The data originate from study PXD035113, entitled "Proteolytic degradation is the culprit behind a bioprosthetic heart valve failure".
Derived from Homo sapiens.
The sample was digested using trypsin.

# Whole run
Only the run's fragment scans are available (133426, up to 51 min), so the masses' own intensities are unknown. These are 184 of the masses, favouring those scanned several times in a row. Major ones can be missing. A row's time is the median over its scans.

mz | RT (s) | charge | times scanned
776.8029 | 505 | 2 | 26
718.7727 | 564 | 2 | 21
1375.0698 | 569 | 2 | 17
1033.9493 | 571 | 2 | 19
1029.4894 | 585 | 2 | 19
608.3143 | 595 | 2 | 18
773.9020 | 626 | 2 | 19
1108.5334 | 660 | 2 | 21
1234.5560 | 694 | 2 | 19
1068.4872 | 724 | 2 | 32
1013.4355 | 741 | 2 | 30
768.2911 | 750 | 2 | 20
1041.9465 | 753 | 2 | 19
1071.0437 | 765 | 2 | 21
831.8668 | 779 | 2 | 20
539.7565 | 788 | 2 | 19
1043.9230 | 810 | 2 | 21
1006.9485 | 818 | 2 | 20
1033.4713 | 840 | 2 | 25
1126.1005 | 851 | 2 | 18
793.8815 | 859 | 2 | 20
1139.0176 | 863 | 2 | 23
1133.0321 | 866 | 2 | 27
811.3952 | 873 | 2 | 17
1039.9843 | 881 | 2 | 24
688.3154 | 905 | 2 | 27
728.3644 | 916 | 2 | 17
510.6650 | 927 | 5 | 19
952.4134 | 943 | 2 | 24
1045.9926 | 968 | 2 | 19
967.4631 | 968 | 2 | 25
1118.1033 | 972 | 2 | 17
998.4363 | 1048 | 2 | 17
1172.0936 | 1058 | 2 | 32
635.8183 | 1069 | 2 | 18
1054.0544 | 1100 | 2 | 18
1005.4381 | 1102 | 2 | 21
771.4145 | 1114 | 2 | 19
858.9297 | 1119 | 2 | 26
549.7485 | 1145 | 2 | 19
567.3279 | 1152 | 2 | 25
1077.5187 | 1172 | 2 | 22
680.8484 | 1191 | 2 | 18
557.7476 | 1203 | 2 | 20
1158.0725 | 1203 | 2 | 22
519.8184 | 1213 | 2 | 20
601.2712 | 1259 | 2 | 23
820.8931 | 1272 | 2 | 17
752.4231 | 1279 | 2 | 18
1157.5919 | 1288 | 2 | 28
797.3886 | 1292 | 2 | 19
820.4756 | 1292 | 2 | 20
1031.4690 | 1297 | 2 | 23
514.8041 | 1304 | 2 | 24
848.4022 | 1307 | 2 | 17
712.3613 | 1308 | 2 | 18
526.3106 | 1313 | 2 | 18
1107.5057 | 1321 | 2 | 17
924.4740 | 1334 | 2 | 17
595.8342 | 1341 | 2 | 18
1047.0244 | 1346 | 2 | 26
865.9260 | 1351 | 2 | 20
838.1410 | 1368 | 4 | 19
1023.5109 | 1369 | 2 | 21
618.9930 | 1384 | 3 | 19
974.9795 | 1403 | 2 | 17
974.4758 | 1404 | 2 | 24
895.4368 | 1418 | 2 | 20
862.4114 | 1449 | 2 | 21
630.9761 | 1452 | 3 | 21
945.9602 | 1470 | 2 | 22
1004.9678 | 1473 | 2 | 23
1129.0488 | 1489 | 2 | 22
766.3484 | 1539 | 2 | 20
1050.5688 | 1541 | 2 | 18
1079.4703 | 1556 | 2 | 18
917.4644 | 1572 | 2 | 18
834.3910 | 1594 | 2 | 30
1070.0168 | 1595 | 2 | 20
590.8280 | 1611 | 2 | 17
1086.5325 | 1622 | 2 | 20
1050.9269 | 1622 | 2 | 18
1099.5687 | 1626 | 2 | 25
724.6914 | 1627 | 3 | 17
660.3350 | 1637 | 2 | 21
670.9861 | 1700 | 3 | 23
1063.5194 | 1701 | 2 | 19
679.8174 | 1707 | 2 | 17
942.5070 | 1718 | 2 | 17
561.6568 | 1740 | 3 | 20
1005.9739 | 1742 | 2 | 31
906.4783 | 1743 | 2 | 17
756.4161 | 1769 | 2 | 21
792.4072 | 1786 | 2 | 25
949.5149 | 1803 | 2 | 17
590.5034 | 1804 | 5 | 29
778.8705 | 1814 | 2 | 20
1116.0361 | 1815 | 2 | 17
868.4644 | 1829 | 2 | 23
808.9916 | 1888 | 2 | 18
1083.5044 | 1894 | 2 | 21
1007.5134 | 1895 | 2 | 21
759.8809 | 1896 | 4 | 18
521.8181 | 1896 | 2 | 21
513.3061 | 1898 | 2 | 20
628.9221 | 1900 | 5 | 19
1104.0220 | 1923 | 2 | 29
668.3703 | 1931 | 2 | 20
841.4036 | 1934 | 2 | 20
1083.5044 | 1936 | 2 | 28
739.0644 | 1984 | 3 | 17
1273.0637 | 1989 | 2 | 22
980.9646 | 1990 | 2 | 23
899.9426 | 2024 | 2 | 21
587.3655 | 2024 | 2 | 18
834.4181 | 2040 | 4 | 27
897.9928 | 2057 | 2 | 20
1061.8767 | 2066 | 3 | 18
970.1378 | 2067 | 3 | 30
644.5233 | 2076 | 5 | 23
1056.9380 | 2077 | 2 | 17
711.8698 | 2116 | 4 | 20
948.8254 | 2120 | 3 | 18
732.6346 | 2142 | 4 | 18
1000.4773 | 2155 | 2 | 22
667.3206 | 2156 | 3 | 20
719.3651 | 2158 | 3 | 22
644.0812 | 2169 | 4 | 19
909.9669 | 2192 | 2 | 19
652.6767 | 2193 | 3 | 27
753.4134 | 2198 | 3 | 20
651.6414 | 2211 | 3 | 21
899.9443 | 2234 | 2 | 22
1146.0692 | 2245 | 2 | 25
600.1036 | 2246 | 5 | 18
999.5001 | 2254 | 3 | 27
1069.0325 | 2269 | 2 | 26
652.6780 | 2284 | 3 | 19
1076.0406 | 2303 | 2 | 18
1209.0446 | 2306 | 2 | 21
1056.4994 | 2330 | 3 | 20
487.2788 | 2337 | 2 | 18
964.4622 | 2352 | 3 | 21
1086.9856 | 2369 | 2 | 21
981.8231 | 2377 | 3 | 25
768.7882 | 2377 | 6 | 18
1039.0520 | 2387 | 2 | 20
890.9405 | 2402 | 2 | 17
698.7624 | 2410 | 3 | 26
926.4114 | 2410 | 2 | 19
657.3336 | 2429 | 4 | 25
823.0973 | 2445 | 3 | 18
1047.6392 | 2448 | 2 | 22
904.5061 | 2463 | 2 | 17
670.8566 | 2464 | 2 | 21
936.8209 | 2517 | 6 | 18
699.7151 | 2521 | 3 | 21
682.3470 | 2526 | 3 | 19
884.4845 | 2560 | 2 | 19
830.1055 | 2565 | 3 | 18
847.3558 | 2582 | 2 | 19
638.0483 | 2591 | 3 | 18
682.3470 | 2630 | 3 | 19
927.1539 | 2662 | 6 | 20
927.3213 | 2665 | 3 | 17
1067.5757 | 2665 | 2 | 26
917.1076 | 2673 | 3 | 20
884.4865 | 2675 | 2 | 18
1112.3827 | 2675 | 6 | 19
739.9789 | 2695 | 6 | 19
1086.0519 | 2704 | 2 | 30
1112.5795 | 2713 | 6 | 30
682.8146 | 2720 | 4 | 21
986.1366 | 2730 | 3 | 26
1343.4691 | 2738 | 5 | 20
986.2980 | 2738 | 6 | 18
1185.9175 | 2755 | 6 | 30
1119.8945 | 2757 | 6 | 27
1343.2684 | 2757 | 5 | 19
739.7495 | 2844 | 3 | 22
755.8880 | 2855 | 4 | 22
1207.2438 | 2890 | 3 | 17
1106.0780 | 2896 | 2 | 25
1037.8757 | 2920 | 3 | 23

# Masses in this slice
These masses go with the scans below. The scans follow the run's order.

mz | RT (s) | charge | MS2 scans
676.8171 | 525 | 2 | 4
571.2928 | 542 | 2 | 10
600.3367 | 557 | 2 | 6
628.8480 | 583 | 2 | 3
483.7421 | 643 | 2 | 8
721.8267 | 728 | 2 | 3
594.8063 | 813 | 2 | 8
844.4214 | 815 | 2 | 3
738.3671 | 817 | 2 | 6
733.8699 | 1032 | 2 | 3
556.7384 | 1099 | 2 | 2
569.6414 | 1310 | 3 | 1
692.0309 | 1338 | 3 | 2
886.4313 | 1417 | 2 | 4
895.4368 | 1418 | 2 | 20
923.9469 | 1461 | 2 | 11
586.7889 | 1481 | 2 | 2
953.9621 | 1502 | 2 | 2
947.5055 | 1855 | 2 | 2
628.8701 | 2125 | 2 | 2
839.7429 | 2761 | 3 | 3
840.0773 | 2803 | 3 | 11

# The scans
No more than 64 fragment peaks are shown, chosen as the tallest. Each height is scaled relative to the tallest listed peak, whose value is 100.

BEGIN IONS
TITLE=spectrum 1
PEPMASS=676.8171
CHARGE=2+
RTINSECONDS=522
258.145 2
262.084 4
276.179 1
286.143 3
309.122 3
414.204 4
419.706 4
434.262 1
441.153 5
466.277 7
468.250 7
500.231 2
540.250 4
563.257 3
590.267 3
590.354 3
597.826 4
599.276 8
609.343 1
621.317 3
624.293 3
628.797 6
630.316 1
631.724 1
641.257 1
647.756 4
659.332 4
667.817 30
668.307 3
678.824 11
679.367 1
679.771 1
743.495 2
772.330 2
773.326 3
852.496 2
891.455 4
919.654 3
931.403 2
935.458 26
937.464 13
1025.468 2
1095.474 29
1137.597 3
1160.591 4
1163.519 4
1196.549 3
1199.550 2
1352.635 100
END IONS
Candidates:
  GVTC(cam)PEQDKYR (90%)
Fragment annotation: 258.145 b(3); 419.706 y(6)^2+; 466.277 y(3); 667.817 precursor-18^2+; 668.307 precursor-17^2+; 772.330 b(7); 935.458 y(7); 1352.635 precursor

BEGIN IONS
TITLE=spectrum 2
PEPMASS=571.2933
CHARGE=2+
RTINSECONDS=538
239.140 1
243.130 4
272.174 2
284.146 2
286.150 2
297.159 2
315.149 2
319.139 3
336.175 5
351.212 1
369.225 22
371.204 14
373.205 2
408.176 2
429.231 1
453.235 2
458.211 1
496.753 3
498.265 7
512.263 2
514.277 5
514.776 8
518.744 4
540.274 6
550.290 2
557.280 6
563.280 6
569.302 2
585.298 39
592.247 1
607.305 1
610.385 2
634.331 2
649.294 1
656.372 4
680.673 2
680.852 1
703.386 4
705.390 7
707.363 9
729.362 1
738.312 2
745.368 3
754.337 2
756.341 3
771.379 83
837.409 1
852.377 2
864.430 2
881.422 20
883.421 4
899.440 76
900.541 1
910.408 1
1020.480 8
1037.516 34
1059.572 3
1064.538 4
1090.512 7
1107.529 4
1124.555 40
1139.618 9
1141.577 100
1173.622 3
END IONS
Candidates:
  NKQWSEPPR (99%)
Fragment annotation: 272.174 y(2); 284.146 y(5)-18^2+; 351.212 y(3)-18; 369.225 y(3); 371.204 b(3); 498.265 y(4); 514.277 y(8)^2+; 557.280 b(4); 585.298 y(5); 756.341 b(6)-17; 771.379 y(6); 881.422 y(7)-18; 899.440 y(7); 1141.577 precursor

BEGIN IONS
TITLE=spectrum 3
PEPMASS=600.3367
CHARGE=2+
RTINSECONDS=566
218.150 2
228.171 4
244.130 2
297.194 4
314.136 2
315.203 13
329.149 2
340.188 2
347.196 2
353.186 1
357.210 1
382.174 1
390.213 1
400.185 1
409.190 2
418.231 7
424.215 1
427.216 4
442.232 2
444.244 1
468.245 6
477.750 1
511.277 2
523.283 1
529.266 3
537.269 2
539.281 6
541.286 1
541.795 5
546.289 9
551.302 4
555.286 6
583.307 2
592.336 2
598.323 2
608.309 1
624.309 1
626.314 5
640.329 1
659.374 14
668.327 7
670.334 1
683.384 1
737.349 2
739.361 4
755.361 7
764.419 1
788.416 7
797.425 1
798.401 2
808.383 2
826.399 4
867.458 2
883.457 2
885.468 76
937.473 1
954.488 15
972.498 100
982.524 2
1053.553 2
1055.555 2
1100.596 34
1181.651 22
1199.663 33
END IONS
Candidates:
  VKSPELQAEAK (99%)
Fragment annotation: 218.150 y(2); 228.171 b(2); 297.194 b(3)-18; 314.136 int SPE; 315.203 b(3); 329.149 int QAE; 340.188 int PEL; 347.196 y(3); 400.185 int QAEA; 418.231 y(4); 427.216 int SPEL; 442.232 int KSPE; 468.245 int PELQ; 477.750 y(9)-18^2+; 523.283 b(5)-18; 529.266 y(5)-17; 539.281 int PELQA; 541.795 y(10)-18^2+; 546.289 y(5); 659.374 y(6); 668.327 int PELQAE; 788.416 y(7); 867.458 y(8)-18; 885.468 y(8); 954.488 y(9)-18; 972.498 y(9); 982.524 b(9); 1053.553 b(10); 1100.596 y(10); 1199.663 precursor

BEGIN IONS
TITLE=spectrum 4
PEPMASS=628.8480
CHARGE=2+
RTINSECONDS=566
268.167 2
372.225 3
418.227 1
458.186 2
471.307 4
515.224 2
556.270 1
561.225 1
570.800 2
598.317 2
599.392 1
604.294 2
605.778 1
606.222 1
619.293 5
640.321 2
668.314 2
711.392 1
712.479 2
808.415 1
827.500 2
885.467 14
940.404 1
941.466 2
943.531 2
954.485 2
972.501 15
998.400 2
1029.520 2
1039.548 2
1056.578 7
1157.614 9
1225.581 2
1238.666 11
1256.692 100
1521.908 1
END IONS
Against scan 3, this peptide measures about 57.02 Da heavier. Recurring here: scan 3's y(4), y(8) and y(9). Moved by the same mass: that scan's b(3) to 372.225, b(9) to 1039.548, y(10) to 1157.614.
Candidates:
  VK(cam)SPELQAEAK (75%)
Fragment annotation: 268.167 b(2)-17; 372.225 b(3); 418.227 y(4); 570.800 y(10)-17^2+; 598.317 b(5); 711.392 b(6); 885.467 y(8); 954.485 y(9)-18; 972.501 y(9); 1039.548 b(9); 1157.614 y(10)

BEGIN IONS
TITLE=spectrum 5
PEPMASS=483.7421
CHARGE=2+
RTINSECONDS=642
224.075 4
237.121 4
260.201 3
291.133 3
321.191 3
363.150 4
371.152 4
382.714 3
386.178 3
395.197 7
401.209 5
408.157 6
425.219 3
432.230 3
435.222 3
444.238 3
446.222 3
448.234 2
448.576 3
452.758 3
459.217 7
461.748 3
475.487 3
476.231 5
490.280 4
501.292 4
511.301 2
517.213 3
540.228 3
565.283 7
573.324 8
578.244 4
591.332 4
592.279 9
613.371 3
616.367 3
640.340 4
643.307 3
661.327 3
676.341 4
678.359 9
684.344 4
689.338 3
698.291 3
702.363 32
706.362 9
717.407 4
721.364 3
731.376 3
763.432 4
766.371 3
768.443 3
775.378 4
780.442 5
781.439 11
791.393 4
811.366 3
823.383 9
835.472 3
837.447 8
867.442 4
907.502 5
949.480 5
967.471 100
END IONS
Candidates:
  TYE(-h2o)TTLEK (25%)
  TYET(-h2o)TLEK (10%)
The site of the modification is ambiguous.
Fragment annotation for the first candidate: 237.121 a(2); 490.280 y(4); 573.324 y(5)-18; 578.244 b(5); 591.332 y(5); 684.344 y(6)-18; 702.363 y(6)

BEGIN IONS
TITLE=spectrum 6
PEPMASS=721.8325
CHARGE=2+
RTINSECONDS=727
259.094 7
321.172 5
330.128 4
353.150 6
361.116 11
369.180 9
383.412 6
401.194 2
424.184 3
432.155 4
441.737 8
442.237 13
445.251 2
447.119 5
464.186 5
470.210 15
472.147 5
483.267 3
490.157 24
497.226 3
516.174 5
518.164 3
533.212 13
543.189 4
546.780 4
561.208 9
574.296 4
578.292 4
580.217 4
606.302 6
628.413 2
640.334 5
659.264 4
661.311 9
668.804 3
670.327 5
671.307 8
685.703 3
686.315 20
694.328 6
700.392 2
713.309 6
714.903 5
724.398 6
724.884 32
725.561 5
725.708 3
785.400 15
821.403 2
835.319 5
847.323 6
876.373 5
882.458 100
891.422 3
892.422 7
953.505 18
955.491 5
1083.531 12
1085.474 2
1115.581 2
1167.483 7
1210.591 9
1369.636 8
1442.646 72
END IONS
Candidates:
  AC(cam)EEAPPSAAHFR (90%)
Fragment annotation: 361.116 b(3); 441.737 y(8)^2+; 472.147 b(4)-18; 490.157 b(4); 543.189 b(5)-18; 561.208 b(5); 606.302 y(11)^2+; 686.315 y(12)^2+; 713.309 precursor-17^2+; 785.400 y(7); 882.458 y(8); 953.505 y(9)

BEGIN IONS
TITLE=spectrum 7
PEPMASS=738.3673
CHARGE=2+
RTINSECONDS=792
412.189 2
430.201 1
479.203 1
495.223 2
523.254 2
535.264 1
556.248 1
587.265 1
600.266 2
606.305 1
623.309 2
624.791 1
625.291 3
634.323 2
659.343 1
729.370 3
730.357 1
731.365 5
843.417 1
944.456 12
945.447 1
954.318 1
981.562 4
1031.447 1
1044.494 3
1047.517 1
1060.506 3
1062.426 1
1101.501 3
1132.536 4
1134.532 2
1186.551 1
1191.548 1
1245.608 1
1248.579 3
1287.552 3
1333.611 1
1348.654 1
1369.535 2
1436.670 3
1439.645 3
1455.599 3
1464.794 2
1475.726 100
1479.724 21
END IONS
Candidates:
  KVFSGDGK(cam)DFYR (20%)
  KVFSGDGKD(cam)FYR (10%)
The site of the modification is ambiguous.
Fragment annotation for the first candidate: 624.791 y(10)^2+; 634.323 b(6); 729.370 precursor-18^2+; 1101.501 y(9); 1248.579 y(10)

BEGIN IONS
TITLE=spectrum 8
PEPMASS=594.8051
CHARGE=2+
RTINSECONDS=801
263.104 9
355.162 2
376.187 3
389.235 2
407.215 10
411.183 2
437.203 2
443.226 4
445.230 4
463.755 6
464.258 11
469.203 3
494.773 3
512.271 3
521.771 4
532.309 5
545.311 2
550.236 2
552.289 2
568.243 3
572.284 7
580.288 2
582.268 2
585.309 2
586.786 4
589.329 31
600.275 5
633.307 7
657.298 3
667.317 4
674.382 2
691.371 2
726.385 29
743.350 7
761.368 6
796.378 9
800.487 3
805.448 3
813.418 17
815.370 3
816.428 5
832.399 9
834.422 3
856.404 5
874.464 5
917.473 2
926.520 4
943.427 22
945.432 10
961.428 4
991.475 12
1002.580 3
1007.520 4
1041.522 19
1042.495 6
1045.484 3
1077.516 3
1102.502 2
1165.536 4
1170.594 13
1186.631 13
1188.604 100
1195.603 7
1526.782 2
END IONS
Candidates:
  FDLSHGSAQVK (99%)
Fragment annotation: 263.104 b(2); 376.187 b(3); 407.215 y(8)^2+; 463.755 y(9)^2+; 512.271 y(10)-18^2+; 532.309 y(5); 572.284 a(5); 582.268 b(5)-18; 589.329 y(6); 600.275 b(5); 657.298 b(6); 726.385 y(7); 813.418 y(8); 815.370 b(8); 943.427 b(9); 1041.522 y(10); 1042.495 b(10); 1188.604 precursor

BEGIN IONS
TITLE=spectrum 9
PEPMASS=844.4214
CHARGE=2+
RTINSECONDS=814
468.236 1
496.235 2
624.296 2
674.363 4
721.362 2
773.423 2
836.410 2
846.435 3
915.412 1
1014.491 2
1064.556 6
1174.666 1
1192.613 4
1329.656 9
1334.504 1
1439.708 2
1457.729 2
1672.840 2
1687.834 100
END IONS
Candidates:
  VMQHQYQVSNLGQR (90%)
Fragment annotation: 496.235 b(4); 624.296 b(5); 674.363 y(6); 773.423 y(7); 915.412 b(7); 1014.491 b(8); 1064.556 y(9); 1192.613 y(10); 1329.656 y(11); 1439.708 y(12)-18; 1457.729 y(12); 1687.834 precursor

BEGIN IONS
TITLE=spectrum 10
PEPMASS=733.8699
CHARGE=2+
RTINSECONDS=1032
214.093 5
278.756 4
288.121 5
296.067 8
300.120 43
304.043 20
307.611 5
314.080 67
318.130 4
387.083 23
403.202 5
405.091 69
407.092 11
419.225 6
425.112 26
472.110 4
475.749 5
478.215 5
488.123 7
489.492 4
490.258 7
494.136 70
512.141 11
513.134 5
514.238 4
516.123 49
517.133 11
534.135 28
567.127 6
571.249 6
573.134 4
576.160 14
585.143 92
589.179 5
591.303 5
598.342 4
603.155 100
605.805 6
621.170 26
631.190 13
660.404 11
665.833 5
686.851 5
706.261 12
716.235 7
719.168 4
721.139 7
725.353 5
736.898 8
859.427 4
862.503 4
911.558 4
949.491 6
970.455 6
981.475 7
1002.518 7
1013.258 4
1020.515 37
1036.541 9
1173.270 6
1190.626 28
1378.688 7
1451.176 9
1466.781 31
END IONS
Candidates:
  FEGIAC(cam)EISK(cam)QK (35%)
Fragment annotation: 660.404 y(5); 725.353 precursor-17^2+; 949.491 y(7); 1002.518 y(8)-18; 1020.515 y(8); 1190.626 y(10)

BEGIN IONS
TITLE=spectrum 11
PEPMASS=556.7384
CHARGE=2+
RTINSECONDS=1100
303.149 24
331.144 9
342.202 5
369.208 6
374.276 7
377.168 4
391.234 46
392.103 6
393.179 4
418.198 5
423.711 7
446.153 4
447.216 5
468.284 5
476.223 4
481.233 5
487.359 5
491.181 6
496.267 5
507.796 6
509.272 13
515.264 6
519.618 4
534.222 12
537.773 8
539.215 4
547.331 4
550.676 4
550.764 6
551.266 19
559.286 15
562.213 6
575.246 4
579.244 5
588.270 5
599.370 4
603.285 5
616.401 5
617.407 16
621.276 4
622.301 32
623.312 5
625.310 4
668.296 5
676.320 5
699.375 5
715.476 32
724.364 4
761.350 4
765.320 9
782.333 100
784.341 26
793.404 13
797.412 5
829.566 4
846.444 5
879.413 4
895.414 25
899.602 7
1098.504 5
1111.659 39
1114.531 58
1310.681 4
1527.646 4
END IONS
Candidates:
  (cam)-C(cam)LC(cam)AC(cam)PFK (90%)
Fragment annotation: 303.149 a(2); 331.144 b(2); 391.234 y(3); 392.103 int C(cam)AC(cam); 551.266 y(4); 562.213 b(4); 622.301 y(5); 782.333 y(6); 895.414 y(7)

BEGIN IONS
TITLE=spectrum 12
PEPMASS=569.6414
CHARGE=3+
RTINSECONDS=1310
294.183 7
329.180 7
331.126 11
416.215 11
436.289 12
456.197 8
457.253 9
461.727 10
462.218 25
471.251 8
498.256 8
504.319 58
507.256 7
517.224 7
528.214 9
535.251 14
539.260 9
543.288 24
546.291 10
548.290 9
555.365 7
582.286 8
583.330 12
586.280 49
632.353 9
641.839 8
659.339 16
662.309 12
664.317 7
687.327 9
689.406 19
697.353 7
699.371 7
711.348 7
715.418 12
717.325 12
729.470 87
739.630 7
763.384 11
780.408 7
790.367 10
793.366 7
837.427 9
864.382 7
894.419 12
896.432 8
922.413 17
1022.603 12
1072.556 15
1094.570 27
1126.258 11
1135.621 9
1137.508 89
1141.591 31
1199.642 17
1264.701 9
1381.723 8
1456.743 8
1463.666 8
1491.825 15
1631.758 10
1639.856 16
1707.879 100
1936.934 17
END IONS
Candidates:
  TNDIKDAGYPKPIFK (99%)
Fragment annotation: 294.183 y(2); 331.126 b(3); 504.319 y(4); 632.353 y(11)^2+; 659.339 a(6); 687.327 b(6); 729.470 y(6); 1135.621 y(10); 1491.825 y(13)

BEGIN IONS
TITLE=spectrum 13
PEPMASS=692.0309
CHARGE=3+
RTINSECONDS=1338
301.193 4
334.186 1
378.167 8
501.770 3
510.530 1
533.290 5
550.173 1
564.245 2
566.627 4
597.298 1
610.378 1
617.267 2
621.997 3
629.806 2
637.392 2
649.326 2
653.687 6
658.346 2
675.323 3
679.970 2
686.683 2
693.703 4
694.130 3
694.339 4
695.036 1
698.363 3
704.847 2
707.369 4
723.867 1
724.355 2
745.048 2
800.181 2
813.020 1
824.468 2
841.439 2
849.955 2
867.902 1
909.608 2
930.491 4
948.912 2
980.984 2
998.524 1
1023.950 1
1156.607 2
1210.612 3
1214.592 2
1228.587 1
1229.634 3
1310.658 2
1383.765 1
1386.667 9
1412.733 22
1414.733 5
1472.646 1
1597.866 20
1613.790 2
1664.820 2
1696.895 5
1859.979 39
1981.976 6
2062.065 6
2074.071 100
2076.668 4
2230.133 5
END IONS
Candidates:
  DVYVGKPSLDRPIQAMER (90%)
Fragment annotation: 378.167 b(3); 617.267 y(5)-17; 649.326 y(11)-18^2+; 653.687 y(17)^3+; 658.346 y(11)^2+; 698.363 y(12)-17^2+; 930.491 y(16)^2+; 1210.612 y(10)-18; 1310.658 b(12)-17; 1412.733 y(12); 1597.866 y(14); 1696.895 y(15); 1859.979 y(16); 2074.071 precursor

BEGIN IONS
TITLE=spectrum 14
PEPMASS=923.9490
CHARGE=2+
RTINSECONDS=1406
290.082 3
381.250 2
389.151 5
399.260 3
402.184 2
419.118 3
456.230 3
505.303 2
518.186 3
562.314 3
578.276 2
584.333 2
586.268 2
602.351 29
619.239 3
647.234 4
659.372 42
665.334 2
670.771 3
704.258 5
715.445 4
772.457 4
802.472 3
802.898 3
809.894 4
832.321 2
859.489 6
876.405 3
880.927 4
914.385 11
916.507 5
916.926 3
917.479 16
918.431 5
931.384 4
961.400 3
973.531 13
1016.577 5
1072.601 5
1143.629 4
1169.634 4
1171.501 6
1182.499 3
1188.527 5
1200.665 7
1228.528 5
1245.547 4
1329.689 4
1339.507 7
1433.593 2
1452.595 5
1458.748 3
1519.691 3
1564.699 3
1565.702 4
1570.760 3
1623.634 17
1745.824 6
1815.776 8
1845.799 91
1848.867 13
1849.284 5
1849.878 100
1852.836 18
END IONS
Candidates:
  DIC(cam)EEQVNSLPGSITK(cam) (45%)
  DIC(cam)EE(cam)QVNSLPGSITK (5%)
The site of the modification is ambiguous.
Fragment annotation for the first candidate: 389.151 b(3); 505.303 y(4); 518.186 b(4); 562.314 y(5); 619.239 a(5); 647.234 b(5); 659.372 y(6); 772.457 y(7); 809.894 y(14)^2+; 859.489 y(8); 973.531 y(9); 1072.601 y(10); 1171.501 b(10)-17; 1188.527 b(10); 1200.665 y(11); 1329.689 y(12); 1458.748 y(13)

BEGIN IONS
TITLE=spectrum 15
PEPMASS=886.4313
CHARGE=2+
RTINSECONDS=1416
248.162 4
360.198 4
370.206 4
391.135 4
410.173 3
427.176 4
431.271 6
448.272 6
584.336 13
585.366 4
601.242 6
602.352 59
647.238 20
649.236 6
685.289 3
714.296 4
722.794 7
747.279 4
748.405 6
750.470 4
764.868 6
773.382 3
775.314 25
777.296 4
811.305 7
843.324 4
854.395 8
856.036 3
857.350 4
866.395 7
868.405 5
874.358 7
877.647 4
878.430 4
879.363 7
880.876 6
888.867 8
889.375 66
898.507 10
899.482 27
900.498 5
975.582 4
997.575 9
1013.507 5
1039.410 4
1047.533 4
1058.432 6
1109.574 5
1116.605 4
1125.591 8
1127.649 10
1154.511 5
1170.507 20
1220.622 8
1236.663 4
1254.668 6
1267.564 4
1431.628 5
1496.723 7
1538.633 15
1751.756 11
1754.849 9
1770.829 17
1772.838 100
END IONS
Candidates:
  DIC(cam)EEQVNS(-h2o)LPGSITK (85%)
Fragment annotation: 248.162 y(2); 448.272 y(4); 584.336 y(6)-18; 602.352 y(6); 647.238 b(5); 857.350 b(7)-17; 874.358 b(7); 898.507 y(9); 997.575 y(10); 1039.410 b(9)-18; 1170.507 b(10); 1236.663 y(12)-18; 1254.668 y(12); 1267.564 b(11)

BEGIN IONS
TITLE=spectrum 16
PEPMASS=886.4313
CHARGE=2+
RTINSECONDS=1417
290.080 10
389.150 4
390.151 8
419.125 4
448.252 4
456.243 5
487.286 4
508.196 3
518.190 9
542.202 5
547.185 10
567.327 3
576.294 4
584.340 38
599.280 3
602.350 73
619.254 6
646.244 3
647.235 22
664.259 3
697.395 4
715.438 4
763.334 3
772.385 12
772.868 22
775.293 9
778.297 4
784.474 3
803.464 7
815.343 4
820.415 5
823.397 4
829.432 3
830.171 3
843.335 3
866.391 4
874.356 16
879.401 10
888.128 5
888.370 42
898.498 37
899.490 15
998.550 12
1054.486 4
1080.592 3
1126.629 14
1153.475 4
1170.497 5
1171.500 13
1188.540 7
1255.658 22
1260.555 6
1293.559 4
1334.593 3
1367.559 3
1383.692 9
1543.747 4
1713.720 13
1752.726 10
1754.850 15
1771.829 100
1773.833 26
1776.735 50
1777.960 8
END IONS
The same precursor as scan 15 and at about the same time. Recurring here: that scan's b(5), b(7), b(10), y(6) and y(9).
Candidates:
  DIC(cam)EEQVNS(-h2o)LPGSITK (75%)
Fragment annotation: 389.150 b(3); 419.125 int C(cam)EE; 456.243 int PGSIT; 487.286 y(5)-18; 518.190 b(4); 547.185 int C(cam)EEQ; 584.340 y(6)-18; 602.350 y(6); 647.235 b(5); 715.438 y(7); 772.385 y(14)^2+; 775.293 b(6); 820.415 y(15)-17^2+; 874.356 b(7); 898.498 y(9); 1153.475 b(10)-17; 1170.497 b(10); 1383.692 y(13); 1543.747 y(14)

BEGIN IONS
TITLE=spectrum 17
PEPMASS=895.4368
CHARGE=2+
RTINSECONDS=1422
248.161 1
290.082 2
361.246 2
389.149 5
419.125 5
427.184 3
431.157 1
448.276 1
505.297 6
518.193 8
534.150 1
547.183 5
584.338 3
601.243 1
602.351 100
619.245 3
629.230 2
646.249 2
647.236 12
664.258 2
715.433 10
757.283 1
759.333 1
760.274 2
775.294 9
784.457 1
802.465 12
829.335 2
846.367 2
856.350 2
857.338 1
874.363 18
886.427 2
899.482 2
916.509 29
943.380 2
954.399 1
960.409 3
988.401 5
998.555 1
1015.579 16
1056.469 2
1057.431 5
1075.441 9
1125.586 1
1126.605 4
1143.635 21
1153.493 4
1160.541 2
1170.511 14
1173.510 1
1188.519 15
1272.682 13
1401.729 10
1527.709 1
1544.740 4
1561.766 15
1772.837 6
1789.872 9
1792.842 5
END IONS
Compared with scan 15, this peptide measures about 18.01 Da heavier. The peaks in common include scan 15's b(5), b(7), y(2), y(4) and y(6). Shifted by that mass: that scan's b(10) to 1188.519, y(9) to 916.509, y(10) to 1015.579, y(12) to 1272.682.
Candidates:
  DIC(cam)EEQVNSLPGSITK (99%)
Fragment annotation: 248.161 y(2); 290.082 int C(cam)E; 361.246 y(3); 389.149 b(3); 419.125 int C(cam)EE; 448.276 y(4); 505.297 y(5); 518.193 b(4); 547.183 int C(cam)EEQ; 584.338 y(6)-18; 602.351 y(6); 629.230 b(5)-18; 647.236 b(5); 715.433 y(7); 757.283 b(6)-18; 775.294 b(6); 784.457 y(8)-18; 802.465 y(8); 846.367 a(7); 856.350 b(7)-18; 857.338 b(7)-17; 874.363 b(7); 886.427 precursor-18^2+; 899.482 y(9)-17; 916.509 y(9); 960.409 a(8); 988.401 b(8); 998.555 y(10)-17; 1015.579 y(10); 1057.431 b(9)-18; 1075.441 b(9); 1126.605 y(11)-17; 1143.635 y(11); 1170.511 b(10)-18; 1188.519 b(10); 1272.682 y(12); 1401.729 y(13); 1544.740 y(14)-17; 1561.766 y(14); 1789.872 precursor

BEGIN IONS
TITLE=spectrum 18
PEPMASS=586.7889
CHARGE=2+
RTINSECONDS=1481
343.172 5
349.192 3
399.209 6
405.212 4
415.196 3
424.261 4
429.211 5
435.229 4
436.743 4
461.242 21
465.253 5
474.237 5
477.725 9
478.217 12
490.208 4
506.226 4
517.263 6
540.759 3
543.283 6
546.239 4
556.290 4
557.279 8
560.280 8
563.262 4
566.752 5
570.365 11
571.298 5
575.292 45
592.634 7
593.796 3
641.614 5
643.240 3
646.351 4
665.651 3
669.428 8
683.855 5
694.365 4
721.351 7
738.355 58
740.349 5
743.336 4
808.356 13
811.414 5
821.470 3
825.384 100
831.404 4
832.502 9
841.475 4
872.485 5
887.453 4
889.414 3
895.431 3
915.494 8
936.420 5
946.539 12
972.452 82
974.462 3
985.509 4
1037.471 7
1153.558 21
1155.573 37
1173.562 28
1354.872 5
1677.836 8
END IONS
Candidates:
  SLFSYNTQGR (99%)
Fragment annotation: 343.172 y(3)-17; 435.229 b(4); 461.242 y(4); 477.725 y(8)-18^2+; 478.217 y(8)-17^2+; 543.283 y(9)^2+; 557.279 y(5)-18; 575.292 y(5); 738.355 y(6); 808.356 y(7)-17; 825.384 y(7); 972.452 y(8)

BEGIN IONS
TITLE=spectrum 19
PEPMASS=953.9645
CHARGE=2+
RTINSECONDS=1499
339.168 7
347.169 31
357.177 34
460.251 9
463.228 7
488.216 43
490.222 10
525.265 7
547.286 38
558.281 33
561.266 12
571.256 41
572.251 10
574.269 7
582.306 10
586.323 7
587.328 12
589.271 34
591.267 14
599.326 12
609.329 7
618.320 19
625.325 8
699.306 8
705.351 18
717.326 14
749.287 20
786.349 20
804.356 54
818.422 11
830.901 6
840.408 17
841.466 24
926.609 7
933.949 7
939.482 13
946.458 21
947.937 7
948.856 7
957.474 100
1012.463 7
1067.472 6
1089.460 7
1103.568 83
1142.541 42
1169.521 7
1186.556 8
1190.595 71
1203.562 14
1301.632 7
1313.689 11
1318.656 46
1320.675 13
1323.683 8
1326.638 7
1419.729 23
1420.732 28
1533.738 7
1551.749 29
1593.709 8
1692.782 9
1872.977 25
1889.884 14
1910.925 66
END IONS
Candidates:
  DIQMTQTPSSLSASLGDR (99%)
Fragment annotation: 339.168 b(3)-18; 347.169 y(3); 357.177 b(3); 460.251 y(4); 488.216 b(4); 547.286 y(5); 561.266 a(5); 571.256 b(5)-18; 589.271 b(5); 618.320 y(6); 699.306 b(6)-18; 705.351 y(7); 717.326 b(6); 818.422 y(8); 830.901 y(16)-18^2+; 1190.595 y(12); 1301.632 y(13)-17; 1318.656 y(13); 1419.729 y(14); 1420.732 y(14) isotope; 1533.738 y(15)-17

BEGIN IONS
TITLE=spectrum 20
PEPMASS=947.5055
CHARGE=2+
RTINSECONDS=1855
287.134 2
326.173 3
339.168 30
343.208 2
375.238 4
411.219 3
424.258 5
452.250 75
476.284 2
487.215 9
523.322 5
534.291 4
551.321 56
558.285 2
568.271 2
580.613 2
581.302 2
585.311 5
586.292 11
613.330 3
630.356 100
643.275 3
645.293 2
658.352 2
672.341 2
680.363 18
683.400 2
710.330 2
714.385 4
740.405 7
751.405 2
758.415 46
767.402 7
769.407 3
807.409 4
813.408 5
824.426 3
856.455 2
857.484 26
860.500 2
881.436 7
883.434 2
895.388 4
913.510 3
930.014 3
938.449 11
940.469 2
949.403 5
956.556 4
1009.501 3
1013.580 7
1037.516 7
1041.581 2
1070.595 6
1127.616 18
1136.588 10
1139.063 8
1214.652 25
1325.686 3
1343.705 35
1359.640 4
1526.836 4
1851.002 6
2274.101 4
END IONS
Candidates: none found

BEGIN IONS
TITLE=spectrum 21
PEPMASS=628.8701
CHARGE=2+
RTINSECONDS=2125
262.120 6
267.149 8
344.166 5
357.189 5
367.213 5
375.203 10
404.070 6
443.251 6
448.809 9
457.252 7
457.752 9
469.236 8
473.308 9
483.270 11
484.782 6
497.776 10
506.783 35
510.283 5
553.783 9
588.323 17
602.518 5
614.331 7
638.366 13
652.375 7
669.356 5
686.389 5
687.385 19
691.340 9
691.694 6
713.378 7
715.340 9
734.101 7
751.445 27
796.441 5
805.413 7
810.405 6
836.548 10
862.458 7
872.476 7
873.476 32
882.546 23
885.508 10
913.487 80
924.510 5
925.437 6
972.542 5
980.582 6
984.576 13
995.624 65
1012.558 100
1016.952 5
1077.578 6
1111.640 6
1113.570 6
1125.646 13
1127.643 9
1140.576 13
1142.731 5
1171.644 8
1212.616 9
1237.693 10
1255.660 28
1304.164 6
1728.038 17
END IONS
Candidates:
  NFLGRPVEVLL (99%)
Fragment annotation: 262.120 b(2); 357.189 b(3)-18; 375.203 b(3); 457.252 b(8)^2+; 497.776 b(9)-18^2+; 506.783 b(9)^2+; 588.323 b(5); 882.546 y(8); 913.487 b(8); 995.624 y(9); 1012.558 b(9); 1125.646 b(10)

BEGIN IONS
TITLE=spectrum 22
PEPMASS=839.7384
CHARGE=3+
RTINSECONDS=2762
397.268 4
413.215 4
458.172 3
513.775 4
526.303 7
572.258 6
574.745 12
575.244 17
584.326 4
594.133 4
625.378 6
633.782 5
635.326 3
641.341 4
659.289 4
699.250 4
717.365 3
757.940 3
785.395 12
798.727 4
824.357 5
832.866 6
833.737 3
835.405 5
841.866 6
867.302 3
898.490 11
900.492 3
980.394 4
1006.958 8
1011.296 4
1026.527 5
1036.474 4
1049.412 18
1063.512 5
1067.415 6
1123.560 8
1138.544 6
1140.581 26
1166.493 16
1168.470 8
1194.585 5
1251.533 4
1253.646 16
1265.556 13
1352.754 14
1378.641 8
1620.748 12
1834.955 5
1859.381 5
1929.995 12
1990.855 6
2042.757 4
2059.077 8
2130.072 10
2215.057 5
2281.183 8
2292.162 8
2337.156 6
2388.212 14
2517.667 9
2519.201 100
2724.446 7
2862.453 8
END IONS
Candidates: no reliable match

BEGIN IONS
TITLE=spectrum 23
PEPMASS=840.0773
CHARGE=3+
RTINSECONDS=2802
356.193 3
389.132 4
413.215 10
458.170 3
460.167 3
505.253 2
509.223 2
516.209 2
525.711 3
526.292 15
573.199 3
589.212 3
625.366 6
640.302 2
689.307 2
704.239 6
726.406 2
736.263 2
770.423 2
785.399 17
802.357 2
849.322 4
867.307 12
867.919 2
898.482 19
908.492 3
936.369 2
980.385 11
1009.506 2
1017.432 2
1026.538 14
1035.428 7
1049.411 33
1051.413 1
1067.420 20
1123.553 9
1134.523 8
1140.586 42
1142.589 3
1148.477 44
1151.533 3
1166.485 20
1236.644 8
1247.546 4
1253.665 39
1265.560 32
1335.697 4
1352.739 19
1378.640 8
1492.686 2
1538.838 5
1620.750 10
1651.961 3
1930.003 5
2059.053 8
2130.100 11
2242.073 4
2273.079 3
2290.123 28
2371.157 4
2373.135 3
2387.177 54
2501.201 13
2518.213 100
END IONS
Candidates:
  MPC(cam)AEDYLSVVLNQLC(cam)VLHEK (99%)
Fragment annotation: 356.193 int LNQ; 389.132 b(3); 413.215 y(3); 458.170 int PC(cam)AE; 460.167 b(4); 573.199 int PC(cam)AED; 589.212 b(5); 625.366 y(5); 704.239 b(6); 726.406 y(12)^2+; 736.263 int PC(cam)AEDY; 785.399 y(6); 867.307 b(7); 898.482 y(7); 980.385 b(8); 1009.506 y(8)-17; 1026.538 y(8); 1049.411 b(9)-18; 1067.420 b(9); 1123.553 y(9)-17; 1140.586 y(9); 1148.477 b(10)-18; 1166.485 b(10); 1236.644 y(10)-17; 1247.546 b(11)-18; 1253.665 y(10); 1265.560 b(11); 1352.739 y(11); 1378.640 b(12); 1492.686 b(13); 1538.838 y(13); 1620.750 b(14); 1930.003 y(16); 2059.053 y(17); 2130.100 y(18); 2273.079 y(19)-17; 2290.123 y(19); 2387.177 y(20); 2518.213 precursor

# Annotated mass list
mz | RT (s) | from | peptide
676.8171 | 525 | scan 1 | GVTC(cam)PEQDKYR
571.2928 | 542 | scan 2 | NKQWSEPPR
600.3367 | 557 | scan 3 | VKSPELQAEAK
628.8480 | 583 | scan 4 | VK(cam)SPELQAEAK (uncertain)
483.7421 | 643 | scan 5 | TYE(-h2o)TTLEK (only a guess)
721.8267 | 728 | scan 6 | AC(cam)EEAPPSAAHFR
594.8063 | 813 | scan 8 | FDLSHGSAQVK
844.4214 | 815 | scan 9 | VMQHQYQVSNLGQR
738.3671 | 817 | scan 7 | KVFSGDGK(cam)DFYR (only a guess)
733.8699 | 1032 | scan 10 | FEGIAC(cam)EISK(cam)QK (only a guess)
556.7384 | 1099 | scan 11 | (cam)-C(cam)LC(cam)AC(cam)PFK
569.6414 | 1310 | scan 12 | TNDIKDAGYPKPIFK
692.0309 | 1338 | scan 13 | DVYVGKPSLDRPIQAMER
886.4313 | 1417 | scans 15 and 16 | DIC(cam)EEQVNS(-h2o)LPGSITK
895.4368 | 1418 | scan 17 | DIC(cam)EEQVNSLPGSITK
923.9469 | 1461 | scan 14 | DIC(cam)EEQVNSLPGSITK(cam) (only a guess)
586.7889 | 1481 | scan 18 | SLFSYNTQGR
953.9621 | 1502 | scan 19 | DIQMTQTPSSLSASLGDR
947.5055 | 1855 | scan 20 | not assigned
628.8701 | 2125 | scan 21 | NFLGRPVEVLL
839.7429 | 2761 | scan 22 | not assigned
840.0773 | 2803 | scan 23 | MPC(cam)AEDYLSVVLNQLC(cam)VLHEK